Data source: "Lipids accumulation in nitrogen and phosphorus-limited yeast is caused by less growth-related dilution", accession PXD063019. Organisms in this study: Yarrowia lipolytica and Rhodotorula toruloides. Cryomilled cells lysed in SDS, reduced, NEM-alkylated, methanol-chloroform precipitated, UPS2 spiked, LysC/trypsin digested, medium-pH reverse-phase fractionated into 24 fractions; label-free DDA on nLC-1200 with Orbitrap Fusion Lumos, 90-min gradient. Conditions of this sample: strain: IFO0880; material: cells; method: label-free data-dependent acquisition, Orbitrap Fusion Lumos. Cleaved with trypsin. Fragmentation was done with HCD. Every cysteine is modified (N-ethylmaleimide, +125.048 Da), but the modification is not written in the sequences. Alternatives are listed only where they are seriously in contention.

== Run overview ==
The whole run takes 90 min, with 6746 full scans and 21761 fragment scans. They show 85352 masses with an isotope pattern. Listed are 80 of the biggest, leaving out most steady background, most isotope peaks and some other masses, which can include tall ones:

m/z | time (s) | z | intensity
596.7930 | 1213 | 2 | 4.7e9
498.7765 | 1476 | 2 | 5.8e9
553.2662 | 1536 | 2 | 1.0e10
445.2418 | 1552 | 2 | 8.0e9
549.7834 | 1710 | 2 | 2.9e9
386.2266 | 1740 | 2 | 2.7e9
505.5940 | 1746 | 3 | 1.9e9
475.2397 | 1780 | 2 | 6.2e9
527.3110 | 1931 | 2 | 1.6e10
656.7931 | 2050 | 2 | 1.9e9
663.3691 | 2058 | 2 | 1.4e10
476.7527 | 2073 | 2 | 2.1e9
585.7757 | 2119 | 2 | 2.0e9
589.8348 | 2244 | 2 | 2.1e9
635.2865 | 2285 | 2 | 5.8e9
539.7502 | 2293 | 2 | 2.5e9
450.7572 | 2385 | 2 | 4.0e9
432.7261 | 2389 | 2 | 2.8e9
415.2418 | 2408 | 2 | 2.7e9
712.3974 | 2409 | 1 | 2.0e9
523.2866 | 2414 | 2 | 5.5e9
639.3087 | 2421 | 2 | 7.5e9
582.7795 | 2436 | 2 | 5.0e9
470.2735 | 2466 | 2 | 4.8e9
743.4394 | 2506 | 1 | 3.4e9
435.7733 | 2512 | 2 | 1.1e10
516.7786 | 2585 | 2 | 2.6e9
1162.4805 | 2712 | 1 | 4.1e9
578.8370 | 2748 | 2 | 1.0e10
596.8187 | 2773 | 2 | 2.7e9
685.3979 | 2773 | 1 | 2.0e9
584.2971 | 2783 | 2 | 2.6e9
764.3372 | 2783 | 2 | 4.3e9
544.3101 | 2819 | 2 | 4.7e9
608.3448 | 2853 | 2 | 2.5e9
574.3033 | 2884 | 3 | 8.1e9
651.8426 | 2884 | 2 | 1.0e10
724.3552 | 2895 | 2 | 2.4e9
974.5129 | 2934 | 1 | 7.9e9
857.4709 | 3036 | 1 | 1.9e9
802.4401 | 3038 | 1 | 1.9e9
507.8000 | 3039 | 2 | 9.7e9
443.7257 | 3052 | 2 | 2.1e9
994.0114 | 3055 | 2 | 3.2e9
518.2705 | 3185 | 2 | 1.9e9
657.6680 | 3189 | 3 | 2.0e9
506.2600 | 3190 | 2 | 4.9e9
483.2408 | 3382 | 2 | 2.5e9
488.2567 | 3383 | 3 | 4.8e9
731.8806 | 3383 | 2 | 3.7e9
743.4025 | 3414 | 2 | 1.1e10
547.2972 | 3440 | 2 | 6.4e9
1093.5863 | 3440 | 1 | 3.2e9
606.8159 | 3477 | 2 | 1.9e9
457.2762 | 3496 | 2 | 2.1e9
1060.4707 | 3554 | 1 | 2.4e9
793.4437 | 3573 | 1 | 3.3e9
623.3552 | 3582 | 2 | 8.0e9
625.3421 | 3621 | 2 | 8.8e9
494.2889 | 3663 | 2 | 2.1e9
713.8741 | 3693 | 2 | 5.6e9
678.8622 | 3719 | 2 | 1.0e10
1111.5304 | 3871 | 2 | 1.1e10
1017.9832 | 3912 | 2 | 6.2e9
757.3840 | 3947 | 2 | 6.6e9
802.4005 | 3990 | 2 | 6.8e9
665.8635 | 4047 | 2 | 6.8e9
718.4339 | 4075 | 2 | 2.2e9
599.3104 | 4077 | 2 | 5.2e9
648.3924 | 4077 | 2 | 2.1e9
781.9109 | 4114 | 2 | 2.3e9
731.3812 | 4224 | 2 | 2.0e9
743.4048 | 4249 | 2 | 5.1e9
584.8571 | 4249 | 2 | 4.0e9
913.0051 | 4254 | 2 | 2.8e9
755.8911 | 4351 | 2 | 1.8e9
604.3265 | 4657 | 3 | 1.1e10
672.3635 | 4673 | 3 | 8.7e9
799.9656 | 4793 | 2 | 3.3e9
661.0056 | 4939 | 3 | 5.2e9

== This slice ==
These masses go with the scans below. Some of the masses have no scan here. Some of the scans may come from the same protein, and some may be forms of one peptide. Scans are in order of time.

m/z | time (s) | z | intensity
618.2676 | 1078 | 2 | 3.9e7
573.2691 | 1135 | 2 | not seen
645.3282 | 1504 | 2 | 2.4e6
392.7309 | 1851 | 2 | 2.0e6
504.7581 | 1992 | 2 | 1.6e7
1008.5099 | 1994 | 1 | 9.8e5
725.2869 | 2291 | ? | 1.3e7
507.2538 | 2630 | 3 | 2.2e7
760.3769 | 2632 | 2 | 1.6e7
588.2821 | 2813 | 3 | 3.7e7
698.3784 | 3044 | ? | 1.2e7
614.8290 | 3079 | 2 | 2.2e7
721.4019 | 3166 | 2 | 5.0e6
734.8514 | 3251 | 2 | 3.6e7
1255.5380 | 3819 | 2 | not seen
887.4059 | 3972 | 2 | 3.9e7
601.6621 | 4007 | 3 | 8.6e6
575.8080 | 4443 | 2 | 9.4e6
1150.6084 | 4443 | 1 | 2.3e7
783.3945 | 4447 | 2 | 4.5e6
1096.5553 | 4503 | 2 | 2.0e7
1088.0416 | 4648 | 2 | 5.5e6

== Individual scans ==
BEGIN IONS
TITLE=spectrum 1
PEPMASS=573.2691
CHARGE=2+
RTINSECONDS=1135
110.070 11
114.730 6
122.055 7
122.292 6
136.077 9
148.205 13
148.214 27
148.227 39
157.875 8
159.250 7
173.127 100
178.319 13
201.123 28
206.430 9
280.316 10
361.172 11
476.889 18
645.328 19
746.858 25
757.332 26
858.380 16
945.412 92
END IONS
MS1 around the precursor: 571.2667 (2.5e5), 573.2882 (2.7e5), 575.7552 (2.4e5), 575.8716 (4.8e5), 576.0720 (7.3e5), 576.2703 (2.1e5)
Best hit: SISTSGSSEYK - 90%
Identified fragments:
* 136.077 = imm(Y)
* 173.127 = a2
* 201.123 = b2
* 757.332 = y7
* 858.380 = y8
* 945.412 = y9

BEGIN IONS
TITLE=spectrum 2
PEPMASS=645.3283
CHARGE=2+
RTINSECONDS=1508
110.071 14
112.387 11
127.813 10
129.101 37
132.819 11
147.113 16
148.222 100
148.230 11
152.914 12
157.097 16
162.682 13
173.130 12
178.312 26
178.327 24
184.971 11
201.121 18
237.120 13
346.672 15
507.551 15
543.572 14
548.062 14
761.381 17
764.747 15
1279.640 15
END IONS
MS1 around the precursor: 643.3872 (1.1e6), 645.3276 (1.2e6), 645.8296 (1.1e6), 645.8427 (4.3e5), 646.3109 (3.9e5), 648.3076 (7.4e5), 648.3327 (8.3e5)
Best hit: unassigned

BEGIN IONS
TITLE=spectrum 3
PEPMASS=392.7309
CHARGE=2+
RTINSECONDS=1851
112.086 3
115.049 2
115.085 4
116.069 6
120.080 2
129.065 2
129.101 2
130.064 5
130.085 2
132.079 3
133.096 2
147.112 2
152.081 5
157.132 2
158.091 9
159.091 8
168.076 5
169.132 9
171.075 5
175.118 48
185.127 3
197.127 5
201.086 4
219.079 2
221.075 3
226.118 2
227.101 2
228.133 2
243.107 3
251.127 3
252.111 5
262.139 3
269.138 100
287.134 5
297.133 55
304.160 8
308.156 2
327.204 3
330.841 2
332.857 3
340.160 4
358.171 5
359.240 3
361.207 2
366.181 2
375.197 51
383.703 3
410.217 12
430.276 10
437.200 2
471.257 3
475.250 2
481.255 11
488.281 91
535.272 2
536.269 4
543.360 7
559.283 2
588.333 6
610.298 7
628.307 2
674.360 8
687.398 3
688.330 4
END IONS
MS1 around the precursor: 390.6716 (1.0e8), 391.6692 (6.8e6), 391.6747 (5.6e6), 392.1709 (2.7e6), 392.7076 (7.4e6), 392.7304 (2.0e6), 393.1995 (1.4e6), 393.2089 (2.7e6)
Best hit: PVINVDK - 85% or something unlisted - 15%
Identified fragments:
* 129.101 = y1-H2O
* 130.085 = y1-NH3
* 147.112 = y1
* 169.132 = a2
* 197.127 = b2
* 262.139 = y2
* 361.207 = y3
* 475.250 = y4
* 588.333 = y5
* 687.398 = y6

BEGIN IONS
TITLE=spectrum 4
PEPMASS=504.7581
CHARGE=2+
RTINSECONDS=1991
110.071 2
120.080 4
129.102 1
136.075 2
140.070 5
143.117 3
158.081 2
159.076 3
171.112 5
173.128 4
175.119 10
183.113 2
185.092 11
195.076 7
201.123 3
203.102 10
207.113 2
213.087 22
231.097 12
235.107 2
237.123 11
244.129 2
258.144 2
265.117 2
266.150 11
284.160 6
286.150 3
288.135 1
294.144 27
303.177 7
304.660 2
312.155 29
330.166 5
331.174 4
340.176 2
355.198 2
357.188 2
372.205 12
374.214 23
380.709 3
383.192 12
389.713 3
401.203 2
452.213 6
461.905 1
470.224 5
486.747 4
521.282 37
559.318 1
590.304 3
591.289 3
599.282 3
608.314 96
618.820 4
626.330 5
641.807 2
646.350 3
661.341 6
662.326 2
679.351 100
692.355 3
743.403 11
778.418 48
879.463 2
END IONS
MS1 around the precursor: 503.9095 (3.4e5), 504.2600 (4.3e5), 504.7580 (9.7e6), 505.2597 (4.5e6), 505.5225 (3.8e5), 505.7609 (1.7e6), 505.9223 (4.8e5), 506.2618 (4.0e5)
Best hit: ETVASFAQR - 99%
Identified fragments:
* 120.080 = imm(F)
* 143.117 = internal VA-CO
* 159.076 = internal AS
* 171.112 = internal VA
* 173.128 = internal TV-CO
* 175.119 = y1
* 183.113 = internal TV-H2O
* 201.123 = internal TV
* 203.102 = a2
* 207.113 = internal SF-CO
* 213.087 = b2-H2O
* 231.097 = b2
* 235.107 = internal SF
* 258.144 = internal VAS
* 286.150 = y2-NH3
* 303.177 = y2
* 304.660 = y5++
* 312.155 = b3-H2O
* 330.166 = b3
* 331.174 = y6-H2O++
* 340.176 = y6++
* 357.188 = y3-NH3
* 374.214 = y3
* 380.709 = y7-H2O++
* 383.192 = b4-H2O
* 389.713 = y7++
* 401.203 = b4
* 470.224 = b5-H2O
* 521.282 = y4
* 590.304 = y5-H2O
* 591.289 = y5-NH3
* 608.314 = y5
* 661.341 = y6-H2O
* 662.326 = y6-NH3
* 679.351 = y6
* 778.418 = y7
* 879.463 = y8

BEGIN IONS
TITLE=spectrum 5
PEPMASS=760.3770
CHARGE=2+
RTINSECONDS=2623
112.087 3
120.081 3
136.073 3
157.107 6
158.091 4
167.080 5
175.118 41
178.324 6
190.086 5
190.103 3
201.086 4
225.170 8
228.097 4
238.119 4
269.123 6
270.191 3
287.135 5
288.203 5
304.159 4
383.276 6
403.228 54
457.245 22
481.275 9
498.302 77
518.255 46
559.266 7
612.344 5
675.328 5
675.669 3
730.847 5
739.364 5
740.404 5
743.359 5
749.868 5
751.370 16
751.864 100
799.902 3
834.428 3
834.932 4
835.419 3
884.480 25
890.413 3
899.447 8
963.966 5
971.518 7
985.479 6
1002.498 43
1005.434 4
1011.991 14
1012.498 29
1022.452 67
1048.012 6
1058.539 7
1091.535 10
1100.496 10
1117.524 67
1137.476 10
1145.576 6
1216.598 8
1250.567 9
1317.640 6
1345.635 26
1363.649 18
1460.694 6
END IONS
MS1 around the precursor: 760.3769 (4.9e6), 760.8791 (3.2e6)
Best hit: RILDNQFDDVER - 99%
Identified fragments:
* 112.087 = imm(R-NH3)
* 120.081 = imm(F)
* 157.107 = y1-H2O
* 158.091 = y1-NH3
* 175.118 = y1
* 270.191 = b2
* 287.135 = y2-NH3
* 304.159 = y2
* 383.276 = b3
* 403.228 = y3
* 481.275 = b4-NH3
* 498.302 = b4
* 518.255 = y4
* 559.266 = b9++
* 612.344 = b5
* 740.404 = b6
* 751.370 = precursor-H2O++
* 751.864 = precursor-NH3++
* 985.479 = b8-NH3
* 1002.498 = b8
* 1022.452 = y8
* 1100.496 = b9-NH3
* 1117.524 = b9
* 1137.476 = y9
* 1216.598 = b10
* 1250.567 = y10
* 1317.640 = a11
* 1345.635 = b11
* 1363.649 = y11

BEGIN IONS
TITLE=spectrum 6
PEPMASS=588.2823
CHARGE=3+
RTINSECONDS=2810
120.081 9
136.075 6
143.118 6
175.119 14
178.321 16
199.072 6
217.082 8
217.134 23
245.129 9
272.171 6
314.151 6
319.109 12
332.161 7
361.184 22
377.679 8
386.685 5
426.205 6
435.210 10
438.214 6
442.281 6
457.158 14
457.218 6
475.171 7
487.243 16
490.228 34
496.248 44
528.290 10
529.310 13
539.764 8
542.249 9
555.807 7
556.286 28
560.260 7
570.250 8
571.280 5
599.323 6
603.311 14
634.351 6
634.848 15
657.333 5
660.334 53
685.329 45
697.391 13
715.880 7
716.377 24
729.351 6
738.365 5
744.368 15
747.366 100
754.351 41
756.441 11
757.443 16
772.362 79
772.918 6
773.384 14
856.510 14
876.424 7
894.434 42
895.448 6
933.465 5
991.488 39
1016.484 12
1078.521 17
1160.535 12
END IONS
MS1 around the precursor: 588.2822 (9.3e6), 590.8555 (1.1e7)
Best hit: ERGNVESPFSGIEGER - 99%
Identified fragments:
* 120.081 = imm(F)
* 175.119 = y1
* 199.072 = internal ES-H2O
* 217.082 = internal ES
* 217.134 = internal PF-CO
* 245.129 = internal PF
* 314.151 = internal SPF-H2O
* 332.161 = internal SPF
* 361.184 = y3
* 377.679 = b7-H2O++
* 386.685 = b7++
* 426.205 = b8-H2O++
* 435.210 = b8++
* 457.218 = b4
* 487.243 = y9-H2O++
* 490.228 = y4
* 496.248 = y9++
* 528.290 = a5
* 539.764 = y10++
* 556.286 = b5
* 603.311 = y5
* 657.333 = a6
* 660.334 = y6
* 685.329 = b6
* 729.351 = y7-H2O
* 744.368 = a7
* 747.366 = y7
* 754.351 = b7-H2O
* 772.362 = b7
* 876.424 = y8-H2O
* 894.434 = y8
* 991.488 = y9
* 1016.484 = b9
* 1078.521 = y10
* 1160.535 = b11

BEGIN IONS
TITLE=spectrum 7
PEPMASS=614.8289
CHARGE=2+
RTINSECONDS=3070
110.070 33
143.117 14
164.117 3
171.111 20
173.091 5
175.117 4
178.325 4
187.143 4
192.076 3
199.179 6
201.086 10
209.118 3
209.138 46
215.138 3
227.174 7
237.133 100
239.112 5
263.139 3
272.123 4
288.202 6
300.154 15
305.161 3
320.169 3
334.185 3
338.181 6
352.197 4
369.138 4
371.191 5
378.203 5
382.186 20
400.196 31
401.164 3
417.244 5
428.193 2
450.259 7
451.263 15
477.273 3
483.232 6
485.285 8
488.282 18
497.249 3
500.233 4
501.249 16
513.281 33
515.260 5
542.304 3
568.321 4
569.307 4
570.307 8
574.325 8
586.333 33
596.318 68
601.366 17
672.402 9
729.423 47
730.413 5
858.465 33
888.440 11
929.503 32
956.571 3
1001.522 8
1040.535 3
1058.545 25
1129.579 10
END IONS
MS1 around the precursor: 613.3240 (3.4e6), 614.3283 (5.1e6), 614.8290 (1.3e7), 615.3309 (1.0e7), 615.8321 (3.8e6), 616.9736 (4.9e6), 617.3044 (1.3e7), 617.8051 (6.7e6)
Best hit: VAEAEGALAELR - 99%
Identified fragments:
* 143.117 = a2
* 171.111 = b2
* 175.117 = y1
* 272.123 = internal AEA
* 288.202 = y2
* 300.154 = b3
* 371.191 = b4
* 401.164 = internal AEAE
* 417.244 = y3
* 488.282 = y4
* 500.233 = b5
* 601.366 = y5
* 672.402 = y6
* 729.423 = y7
* 858.465 = y8
* 929.503 = y9
* 1040.535 = y10-H2O
* 1058.545 = y10
* 1129.579 = y11

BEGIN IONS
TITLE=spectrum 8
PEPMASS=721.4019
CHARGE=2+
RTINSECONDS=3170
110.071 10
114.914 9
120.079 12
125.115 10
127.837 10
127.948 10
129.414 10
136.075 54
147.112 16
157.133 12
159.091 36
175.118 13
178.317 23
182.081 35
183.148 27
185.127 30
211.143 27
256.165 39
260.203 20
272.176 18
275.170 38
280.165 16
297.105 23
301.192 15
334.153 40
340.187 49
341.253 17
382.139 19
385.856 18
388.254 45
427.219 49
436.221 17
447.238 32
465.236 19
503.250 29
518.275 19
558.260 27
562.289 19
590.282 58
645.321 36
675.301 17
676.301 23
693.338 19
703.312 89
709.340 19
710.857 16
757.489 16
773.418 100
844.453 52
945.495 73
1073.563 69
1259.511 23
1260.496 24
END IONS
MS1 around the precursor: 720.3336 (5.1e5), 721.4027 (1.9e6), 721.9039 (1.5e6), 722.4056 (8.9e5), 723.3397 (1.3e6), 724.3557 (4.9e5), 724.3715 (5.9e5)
Best hit: LAALQTAPSLETAR - 99%
Identified fragments:
* 157.133 = a2
* 175.118 = y1
* 185.127 = b2
* 256.165 = b3
* 427.219 = internal PSLE
* 773.418 = y7
* 844.453 = y8
* 945.495 = y9
* 1073.563 = y10

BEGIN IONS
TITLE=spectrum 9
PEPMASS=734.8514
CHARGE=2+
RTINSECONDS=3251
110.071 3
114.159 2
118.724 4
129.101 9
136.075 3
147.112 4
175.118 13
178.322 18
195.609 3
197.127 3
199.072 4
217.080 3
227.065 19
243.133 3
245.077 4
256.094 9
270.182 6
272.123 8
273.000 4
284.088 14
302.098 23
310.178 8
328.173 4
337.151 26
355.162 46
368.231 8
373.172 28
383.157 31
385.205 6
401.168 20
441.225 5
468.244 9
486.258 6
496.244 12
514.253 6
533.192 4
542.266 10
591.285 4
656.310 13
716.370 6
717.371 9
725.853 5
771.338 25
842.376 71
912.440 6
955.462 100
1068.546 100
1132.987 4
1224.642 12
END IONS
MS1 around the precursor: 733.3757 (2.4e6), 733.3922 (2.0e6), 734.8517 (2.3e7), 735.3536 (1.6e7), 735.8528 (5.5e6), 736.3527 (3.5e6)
Best hit: EDGVILADNTMYK - 99%
Identified fragments:
* 129.101 = y1-H2O
* 136.075 = imm(Y)
* 147.112 = y1
* 217.080 = a2
* 227.065 = b2-H2O
* 245.077 = b2
* 270.182 = internal GVI
* 272.123 = internal DGV
* 284.088 = b3-H2O
* 302.098 = b3
* 310.178 = y2
* 373.172 = a4
* 383.157 = b4-H2O
* 401.168 = b4
* 486.258 = a5
* 496.244 = b5-H2O
* 514.253 = b5
* 542.266 = y4
* 656.310 = y5
* 725.853 = precursor-H2O++
* 771.338 = y6
* 842.376 = y7
* 955.462 = y8
* 1068.546 = y9
* 1224.642 = y11

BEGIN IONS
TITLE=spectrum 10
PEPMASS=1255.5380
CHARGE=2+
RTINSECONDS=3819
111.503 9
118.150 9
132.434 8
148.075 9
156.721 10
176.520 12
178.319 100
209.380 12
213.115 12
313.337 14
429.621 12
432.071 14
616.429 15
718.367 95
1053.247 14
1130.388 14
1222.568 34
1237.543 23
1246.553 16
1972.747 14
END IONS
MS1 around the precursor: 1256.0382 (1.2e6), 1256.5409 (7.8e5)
Best hit: not identified

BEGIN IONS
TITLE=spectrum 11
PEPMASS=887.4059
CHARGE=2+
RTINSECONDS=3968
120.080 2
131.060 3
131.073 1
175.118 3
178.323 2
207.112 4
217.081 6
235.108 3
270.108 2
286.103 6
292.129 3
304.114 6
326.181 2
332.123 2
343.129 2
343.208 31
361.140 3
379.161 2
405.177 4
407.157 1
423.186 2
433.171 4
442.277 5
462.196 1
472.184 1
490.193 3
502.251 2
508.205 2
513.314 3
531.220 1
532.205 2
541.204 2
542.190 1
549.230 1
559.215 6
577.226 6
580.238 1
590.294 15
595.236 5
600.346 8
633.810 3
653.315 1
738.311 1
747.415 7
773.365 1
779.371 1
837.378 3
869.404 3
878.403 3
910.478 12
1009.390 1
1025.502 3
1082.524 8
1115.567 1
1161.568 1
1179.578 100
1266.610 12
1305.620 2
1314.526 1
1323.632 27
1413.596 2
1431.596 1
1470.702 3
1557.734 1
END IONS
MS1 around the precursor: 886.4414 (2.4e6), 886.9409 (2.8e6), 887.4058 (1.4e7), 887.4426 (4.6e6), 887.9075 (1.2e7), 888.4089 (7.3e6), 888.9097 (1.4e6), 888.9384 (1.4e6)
Best hit: TDSFGSPGDYFSAVPAR - 99%
Identified fragments:
* 120.080 = imm(F)
* 175.118 = y1
* 207.112 = internal SF-CO
* 217.081 = b2
* 235.108 = internal SF
* 270.108 = internal PGD
* 286.103 = b3-H2O
* 292.129 = internal SFG
* 304.114 = b3
* 326.181 = y3-NH3
* 343.208 = y3
* 379.161 = internal SFGS
* 407.157 = internal DSFG
* 433.171 = b4-H2O
* 442.277 = y4
* 490.193 = b5-H2O
* 508.205 = b5
* 513.314 = y5
* 577.226 = b6-H2O
* 580.238 = internal PGDYF
* 590.294 = y11++
* 595.236 = b6
* 600.346 = y6
* 633.810 = y12++
* 653.315 = y13-H2O++
* 747.415 = y7
* 779.371 = y15++
* 878.403 = precursor-H2O++
* 910.478 = y8
* 1009.390 = b10-H2O
* 1025.502 = y9
* 1082.524 = y10
* 1161.568 = y11-H2O
* 1179.578 = y11
* 1266.610 = y12
* 1305.620 = y13-H2O
* 1314.526 = b13-H2O
* 1323.632 = y13
* 1413.596 = b14-H2O
* 1431.596 = b14
* 1470.702 = y14
* 1557.734 = y15

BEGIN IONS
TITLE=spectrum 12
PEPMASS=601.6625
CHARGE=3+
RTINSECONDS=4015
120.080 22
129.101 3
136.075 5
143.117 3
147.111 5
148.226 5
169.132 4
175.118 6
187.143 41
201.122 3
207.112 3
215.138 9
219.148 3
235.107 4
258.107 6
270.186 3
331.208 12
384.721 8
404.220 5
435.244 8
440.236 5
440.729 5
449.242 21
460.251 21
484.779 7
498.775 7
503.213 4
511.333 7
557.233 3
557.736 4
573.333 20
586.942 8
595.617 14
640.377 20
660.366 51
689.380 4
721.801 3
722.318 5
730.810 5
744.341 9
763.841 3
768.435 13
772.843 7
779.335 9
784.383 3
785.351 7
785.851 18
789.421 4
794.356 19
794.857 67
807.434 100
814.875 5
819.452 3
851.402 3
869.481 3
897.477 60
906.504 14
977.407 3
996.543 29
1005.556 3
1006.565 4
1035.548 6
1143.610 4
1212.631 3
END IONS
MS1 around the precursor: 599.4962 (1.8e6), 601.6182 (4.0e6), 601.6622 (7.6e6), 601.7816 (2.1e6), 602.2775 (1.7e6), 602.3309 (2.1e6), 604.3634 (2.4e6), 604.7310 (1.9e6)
Best hit: IRQLEQEVFSLEGVR - 99%
Identified fragments:
* 120.080 = imm(F)
* 175.118 = y1
* 201.122 = internal SL
* 207.112 = internal FS-CO
* 235.107 = internal FS
* 258.107 = internal EQ
* 331.208 = y3
* 384.721 = b6++
* 404.220 = y7++
* 440.236 = b7-H2O++
* 440.729 = b7-NH3++
* 449.242 = b7++
* 460.251 = y4
* 498.775 = b8++
* 511.333 = b4
* 573.333 = y5
* 640.377 = b5
* 660.366 = y6
* 768.435 = b6
* 789.421 = y7-H2O
* 807.434 = y7
* 869.481 = a7
* 897.477 = b7
* 906.504 = y8
* 996.543 = b8
* 1035.548 = y9
* 1143.610 = b9
* 1212.631 = b10-H2O

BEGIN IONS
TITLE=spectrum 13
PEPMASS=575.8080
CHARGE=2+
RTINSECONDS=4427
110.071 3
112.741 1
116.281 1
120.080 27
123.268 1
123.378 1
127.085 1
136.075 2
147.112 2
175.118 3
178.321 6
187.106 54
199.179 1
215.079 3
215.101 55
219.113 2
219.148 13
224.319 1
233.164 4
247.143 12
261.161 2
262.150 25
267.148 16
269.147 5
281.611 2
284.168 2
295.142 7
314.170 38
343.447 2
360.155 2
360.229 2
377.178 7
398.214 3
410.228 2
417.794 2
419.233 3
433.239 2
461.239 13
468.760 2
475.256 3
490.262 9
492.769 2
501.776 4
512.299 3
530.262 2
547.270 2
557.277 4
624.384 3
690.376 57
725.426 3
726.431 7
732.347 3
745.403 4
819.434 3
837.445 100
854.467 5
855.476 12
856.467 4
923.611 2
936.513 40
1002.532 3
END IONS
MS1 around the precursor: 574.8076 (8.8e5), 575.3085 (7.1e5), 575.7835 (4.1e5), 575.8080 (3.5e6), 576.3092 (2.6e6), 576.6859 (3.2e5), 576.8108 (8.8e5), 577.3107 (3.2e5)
Best hit: DVVFLSLDSR - 99%
Identified fragments:
* 120.080 = imm(F)
* 175.118 = y1
* 187.106 = a2
* 215.101 = b2
* 219.148 = internal VF-CO
* 233.164 = internal FL-CO
* 247.143 = internal VF
* 261.161 = internal FL
* 262.150 = y2
* 314.170 = b3
* 360.155 = y3-NH3
* 360.229 = internal VFL
* 377.178 = y3
* 461.239 = b4
* 468.760 = y8++
* 490.262 = y4
* 690.376 = y6
* 819.434 = y7-H2O
* 837.445 = y7
* 936.513 = y8

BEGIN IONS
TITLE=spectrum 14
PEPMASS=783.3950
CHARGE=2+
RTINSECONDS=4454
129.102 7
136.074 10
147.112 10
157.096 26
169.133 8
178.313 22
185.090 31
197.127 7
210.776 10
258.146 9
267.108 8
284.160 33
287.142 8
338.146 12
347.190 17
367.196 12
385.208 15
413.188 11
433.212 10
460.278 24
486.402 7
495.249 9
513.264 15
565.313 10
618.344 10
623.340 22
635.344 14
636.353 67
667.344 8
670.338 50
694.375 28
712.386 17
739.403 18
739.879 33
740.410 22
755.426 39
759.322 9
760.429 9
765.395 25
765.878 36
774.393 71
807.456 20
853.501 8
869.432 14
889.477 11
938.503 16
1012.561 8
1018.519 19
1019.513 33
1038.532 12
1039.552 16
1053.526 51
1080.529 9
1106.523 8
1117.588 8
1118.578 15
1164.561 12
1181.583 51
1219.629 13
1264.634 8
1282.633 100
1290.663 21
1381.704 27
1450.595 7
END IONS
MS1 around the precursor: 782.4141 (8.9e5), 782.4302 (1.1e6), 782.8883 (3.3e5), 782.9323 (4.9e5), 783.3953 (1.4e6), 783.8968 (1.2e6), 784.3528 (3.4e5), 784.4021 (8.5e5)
Best hit: SPVTQDMIAYLAEK - 99%
Identified fragments:
* 129.102 = y1-H2O
* 136.074 = imm(Y)
* 147.112 = y1
* 157.096 = a2
* 169.133 = internal PV-CO
* 185.090 = b2
* 197.127 = internal PV
* 258.146 = y2-H2O
* 284.160 = b3
* 347.190 = y3
* 367.196 = b4-H2O
* 385.208 = b4
* 460.278 = y4
* 495.249 = b5-H2O
* 513.264 = b5
* 623.340 = y5
* 694.375 = y6
* 739.879 = y13++
* 759.322 = b7
* 774.393 = precursor-H2O++
* 807.456 = y7
* 938.503 = y8
* 1053.526 = y9
* 1106.523 = b10
* 1164.561 = y10-NH3
* 1181.583 = y10
* 1264.634 = y11-H2O
* 1282.633 = y11
* 1381.704 = y12

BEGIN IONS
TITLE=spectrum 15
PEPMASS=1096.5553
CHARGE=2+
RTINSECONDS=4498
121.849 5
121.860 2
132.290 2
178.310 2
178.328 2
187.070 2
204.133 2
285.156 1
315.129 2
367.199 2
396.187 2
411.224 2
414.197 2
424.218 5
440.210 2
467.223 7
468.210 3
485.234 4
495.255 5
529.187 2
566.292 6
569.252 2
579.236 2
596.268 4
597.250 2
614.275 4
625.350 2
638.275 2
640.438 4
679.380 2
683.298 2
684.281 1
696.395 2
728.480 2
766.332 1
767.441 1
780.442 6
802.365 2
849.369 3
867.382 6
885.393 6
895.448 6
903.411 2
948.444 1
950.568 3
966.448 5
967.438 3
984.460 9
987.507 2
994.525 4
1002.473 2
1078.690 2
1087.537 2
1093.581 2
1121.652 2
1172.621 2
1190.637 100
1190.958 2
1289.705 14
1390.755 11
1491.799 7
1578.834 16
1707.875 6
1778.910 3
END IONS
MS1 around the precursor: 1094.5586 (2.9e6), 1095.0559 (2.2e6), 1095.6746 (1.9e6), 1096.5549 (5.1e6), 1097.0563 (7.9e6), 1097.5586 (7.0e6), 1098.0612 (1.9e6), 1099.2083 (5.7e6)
Best hit: EGLNAESTTVPVVDTLAAGYGK - 99%
Identified fragments:
* 187.070 = b2
* 204.133 = y2
* 285.156 = internal GLN
* 315.129 = internal NAE
* 367.199 = y3
* 396.187 = b4-H2O
* 411.224 = internal PVVD
* 414.197 = b4
* 424.218 = y4
* 467.223 = b5-H2O
* 468.210 = b5-NH3
* 485.234 = b5
* 495.255 = y5
* 566.292 = y6
* 596.268 = b6-H2O
* 597.250 = b6-NH3
* 614.275 = b6
* 625.350 = internal PVVDTL
* 679.380 = y7
* 683.298 = b7-H2O
* 684.281 = b7-NH3
* 885.393 = b9-H2O
* 895.448 = y9
* 903.411 = b9
* 984.460 = b10-H2O
* 994.525 = y10
* 1002.473 = b10
* 1093.581 = y11
* 1172.621 = y12-H2O
* 1190.637 = y12
* 1289.705 = y13
* 1390.755 = y14
* 1491.799 = y15
* 1578.834 = y16
* 1707.875 = y17
* 1778.910 = y18

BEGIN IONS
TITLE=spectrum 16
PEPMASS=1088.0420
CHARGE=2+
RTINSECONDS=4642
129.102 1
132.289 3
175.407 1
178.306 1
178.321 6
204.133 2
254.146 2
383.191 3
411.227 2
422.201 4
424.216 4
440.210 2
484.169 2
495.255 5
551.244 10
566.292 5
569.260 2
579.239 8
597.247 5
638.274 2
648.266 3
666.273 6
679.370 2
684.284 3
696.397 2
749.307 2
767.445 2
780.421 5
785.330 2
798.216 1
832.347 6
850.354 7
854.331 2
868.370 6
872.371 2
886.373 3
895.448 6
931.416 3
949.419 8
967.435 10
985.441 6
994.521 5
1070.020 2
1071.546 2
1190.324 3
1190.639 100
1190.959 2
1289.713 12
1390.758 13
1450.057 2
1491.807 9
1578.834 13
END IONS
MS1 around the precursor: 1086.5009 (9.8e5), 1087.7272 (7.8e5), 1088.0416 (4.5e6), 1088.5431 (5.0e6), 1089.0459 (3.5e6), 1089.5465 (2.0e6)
Compared with scan 15, this peptide measures about 17.03 Da lighter. Shared peaks include scan 15's y7, y9, y10, y12, y13, y14, y15 and y16. Moved by the same mass: scan 15's b6 to 597.247, b9 to 886.373, b10 to 985.441.
Best hit: EGLN[Ammonia-loss]AESTTVPVVDTLAAGYGK - 70% or something unlisted - 30%
Identified fragments:
* 129.102 = y1-H2O
* 204.133 = y2
* 424.216 = y4
* 495.255 = y5
* 566.292 = y6
* 579.239 = b6-H2O
* 597.247 = b6
* 666.273 = b7-H2O
* 679.370 = y7
* 684.284 = b7
* 780.421 = y8
* 785.330 = b8
* 868.370 = b9-H2O
* 886.373 = b9
* 895.448 = y9
* 967.435 = b10-H2O
* 985.441 = b10
* 994.521 = y10
* 1190.639 = y12
* 1289.713 = y13
* 1390.758 = y14
* 1491.807 = y15
* 1578.834 = y16

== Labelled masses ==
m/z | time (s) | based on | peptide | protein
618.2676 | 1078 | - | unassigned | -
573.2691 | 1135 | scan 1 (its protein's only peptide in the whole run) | SISTSGSSEYK | Structural maintenance of chromosomes protein (A0A0K3CPF8) (rests on one peptide)
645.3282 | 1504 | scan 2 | unassigned | -
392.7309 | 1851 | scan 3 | PVINVDK | Large subunit ribosomal protein L27Ae (A0A511KA12)
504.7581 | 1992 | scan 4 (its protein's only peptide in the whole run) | ETVASFAQR | Isovaleryl-CoA dehydrogenase (A0A511KIX6) (rests on one peptide)
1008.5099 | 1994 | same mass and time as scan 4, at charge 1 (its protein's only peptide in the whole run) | ETVASFAQR | Isovaleryl-CoA dehydrogenase (A0A511KIX6) (rests on one peptide)
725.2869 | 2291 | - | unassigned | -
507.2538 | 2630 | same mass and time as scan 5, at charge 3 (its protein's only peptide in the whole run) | RILDNQFDDVER | BY PROTMAP: gi|647401307|emb|CDR47456.1| RHTO0S14e03884g1_1 [Rhodosporidium toruloides] (A0A0K3C9T0) (rests on one peptide)
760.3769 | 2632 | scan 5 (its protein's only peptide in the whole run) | RILDNQFDDVER | BY PROTMAP: gi|647401307|emb|CDR47456.1| RHTO0S14e03884g1_1 [Rhodosporidium toruloides] (A0A0K3C9T0) (rests on one peptide)
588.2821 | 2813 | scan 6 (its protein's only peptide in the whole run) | ERGNVESPFSGIEGER | Bis(5'-adenosyl)-triphosphatase (A0A0K3C6E3) (rests on one peptide)
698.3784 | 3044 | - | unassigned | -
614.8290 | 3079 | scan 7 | VAEAEGALAELR | Uncharacterized protein (A0A2T0AAD6)
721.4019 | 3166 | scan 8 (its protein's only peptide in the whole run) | LAALQTAPSLETAR | RINT-1 family protein (A0A2T0A5E6) (rests on one peptide)
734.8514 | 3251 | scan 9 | EDGVILADNTMYK | BY PROTMAP: gi|472581683|gb|EMS19406.1| caffeoyl-CoA O-methyltransferase [Rhodosporidium toruloides NP11] gi|647398354|emb|CDR42192.1| RHTO0S06e10792g1_1 [Rhodosporidium toruloides] (A0A0K3CCN9)
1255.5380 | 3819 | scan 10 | unassigned | -
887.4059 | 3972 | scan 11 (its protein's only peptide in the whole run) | TDSFGSPGDYFSAVPAR | BY PROTMAP: gi|647401859|emb|CDR48214.1| RHTO0S16e03708g1_1 [Rhodosporidium toruloides] (A0A0K3C616) (rests on one peptide)
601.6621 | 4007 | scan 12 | IRQLEQEVFSLEGVR | Uncharacterized protein (A0A2T0AAD6)
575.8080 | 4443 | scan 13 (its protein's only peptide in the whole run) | DVVFLSLDSR | Serine-threonine kinase receptor-associated protein (A0A061BET8) (rests on one peptide)
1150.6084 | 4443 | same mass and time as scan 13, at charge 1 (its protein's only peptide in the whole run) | DVVFLSLDSR | Serine-threonine kinase receptor-associated protein (A0A061BET8) (rests on one peptide)
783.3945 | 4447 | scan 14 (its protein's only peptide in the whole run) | SPVTQDMIAYLAEK | Alternative cyclin Pcl1 (A0A0K3CPG1) (rests on one peptide)
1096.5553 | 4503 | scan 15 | EGLNAESTTVPVVDTLAAGYGK | Large subunit ribosomal protein L27Ae (A0A511KA12)
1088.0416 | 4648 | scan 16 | EGLN[Ammonia-loss]AESTTVPVVDTLAAGYGK (uncertain) | Large subunit ribosomal protein L27Ae (A0A511KA12), if the peptide is right

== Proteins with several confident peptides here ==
- Scans 3 and 15: 2 peptides of Large subunit ribosomal protein L27Ae (Rt10032_c03g1240, A0A511KA12). These scans cover residues 165-171 and 182-203 of its 241 residues. Scan 16 may belong here too.
- Scans 7 and 12: 2 peptides of Uncharacterized protein (AAT19DRAFT_13996, A0A2T0AAD6). These scans cover residues 1528-1539 and 1591-1605 of its 1822 residues.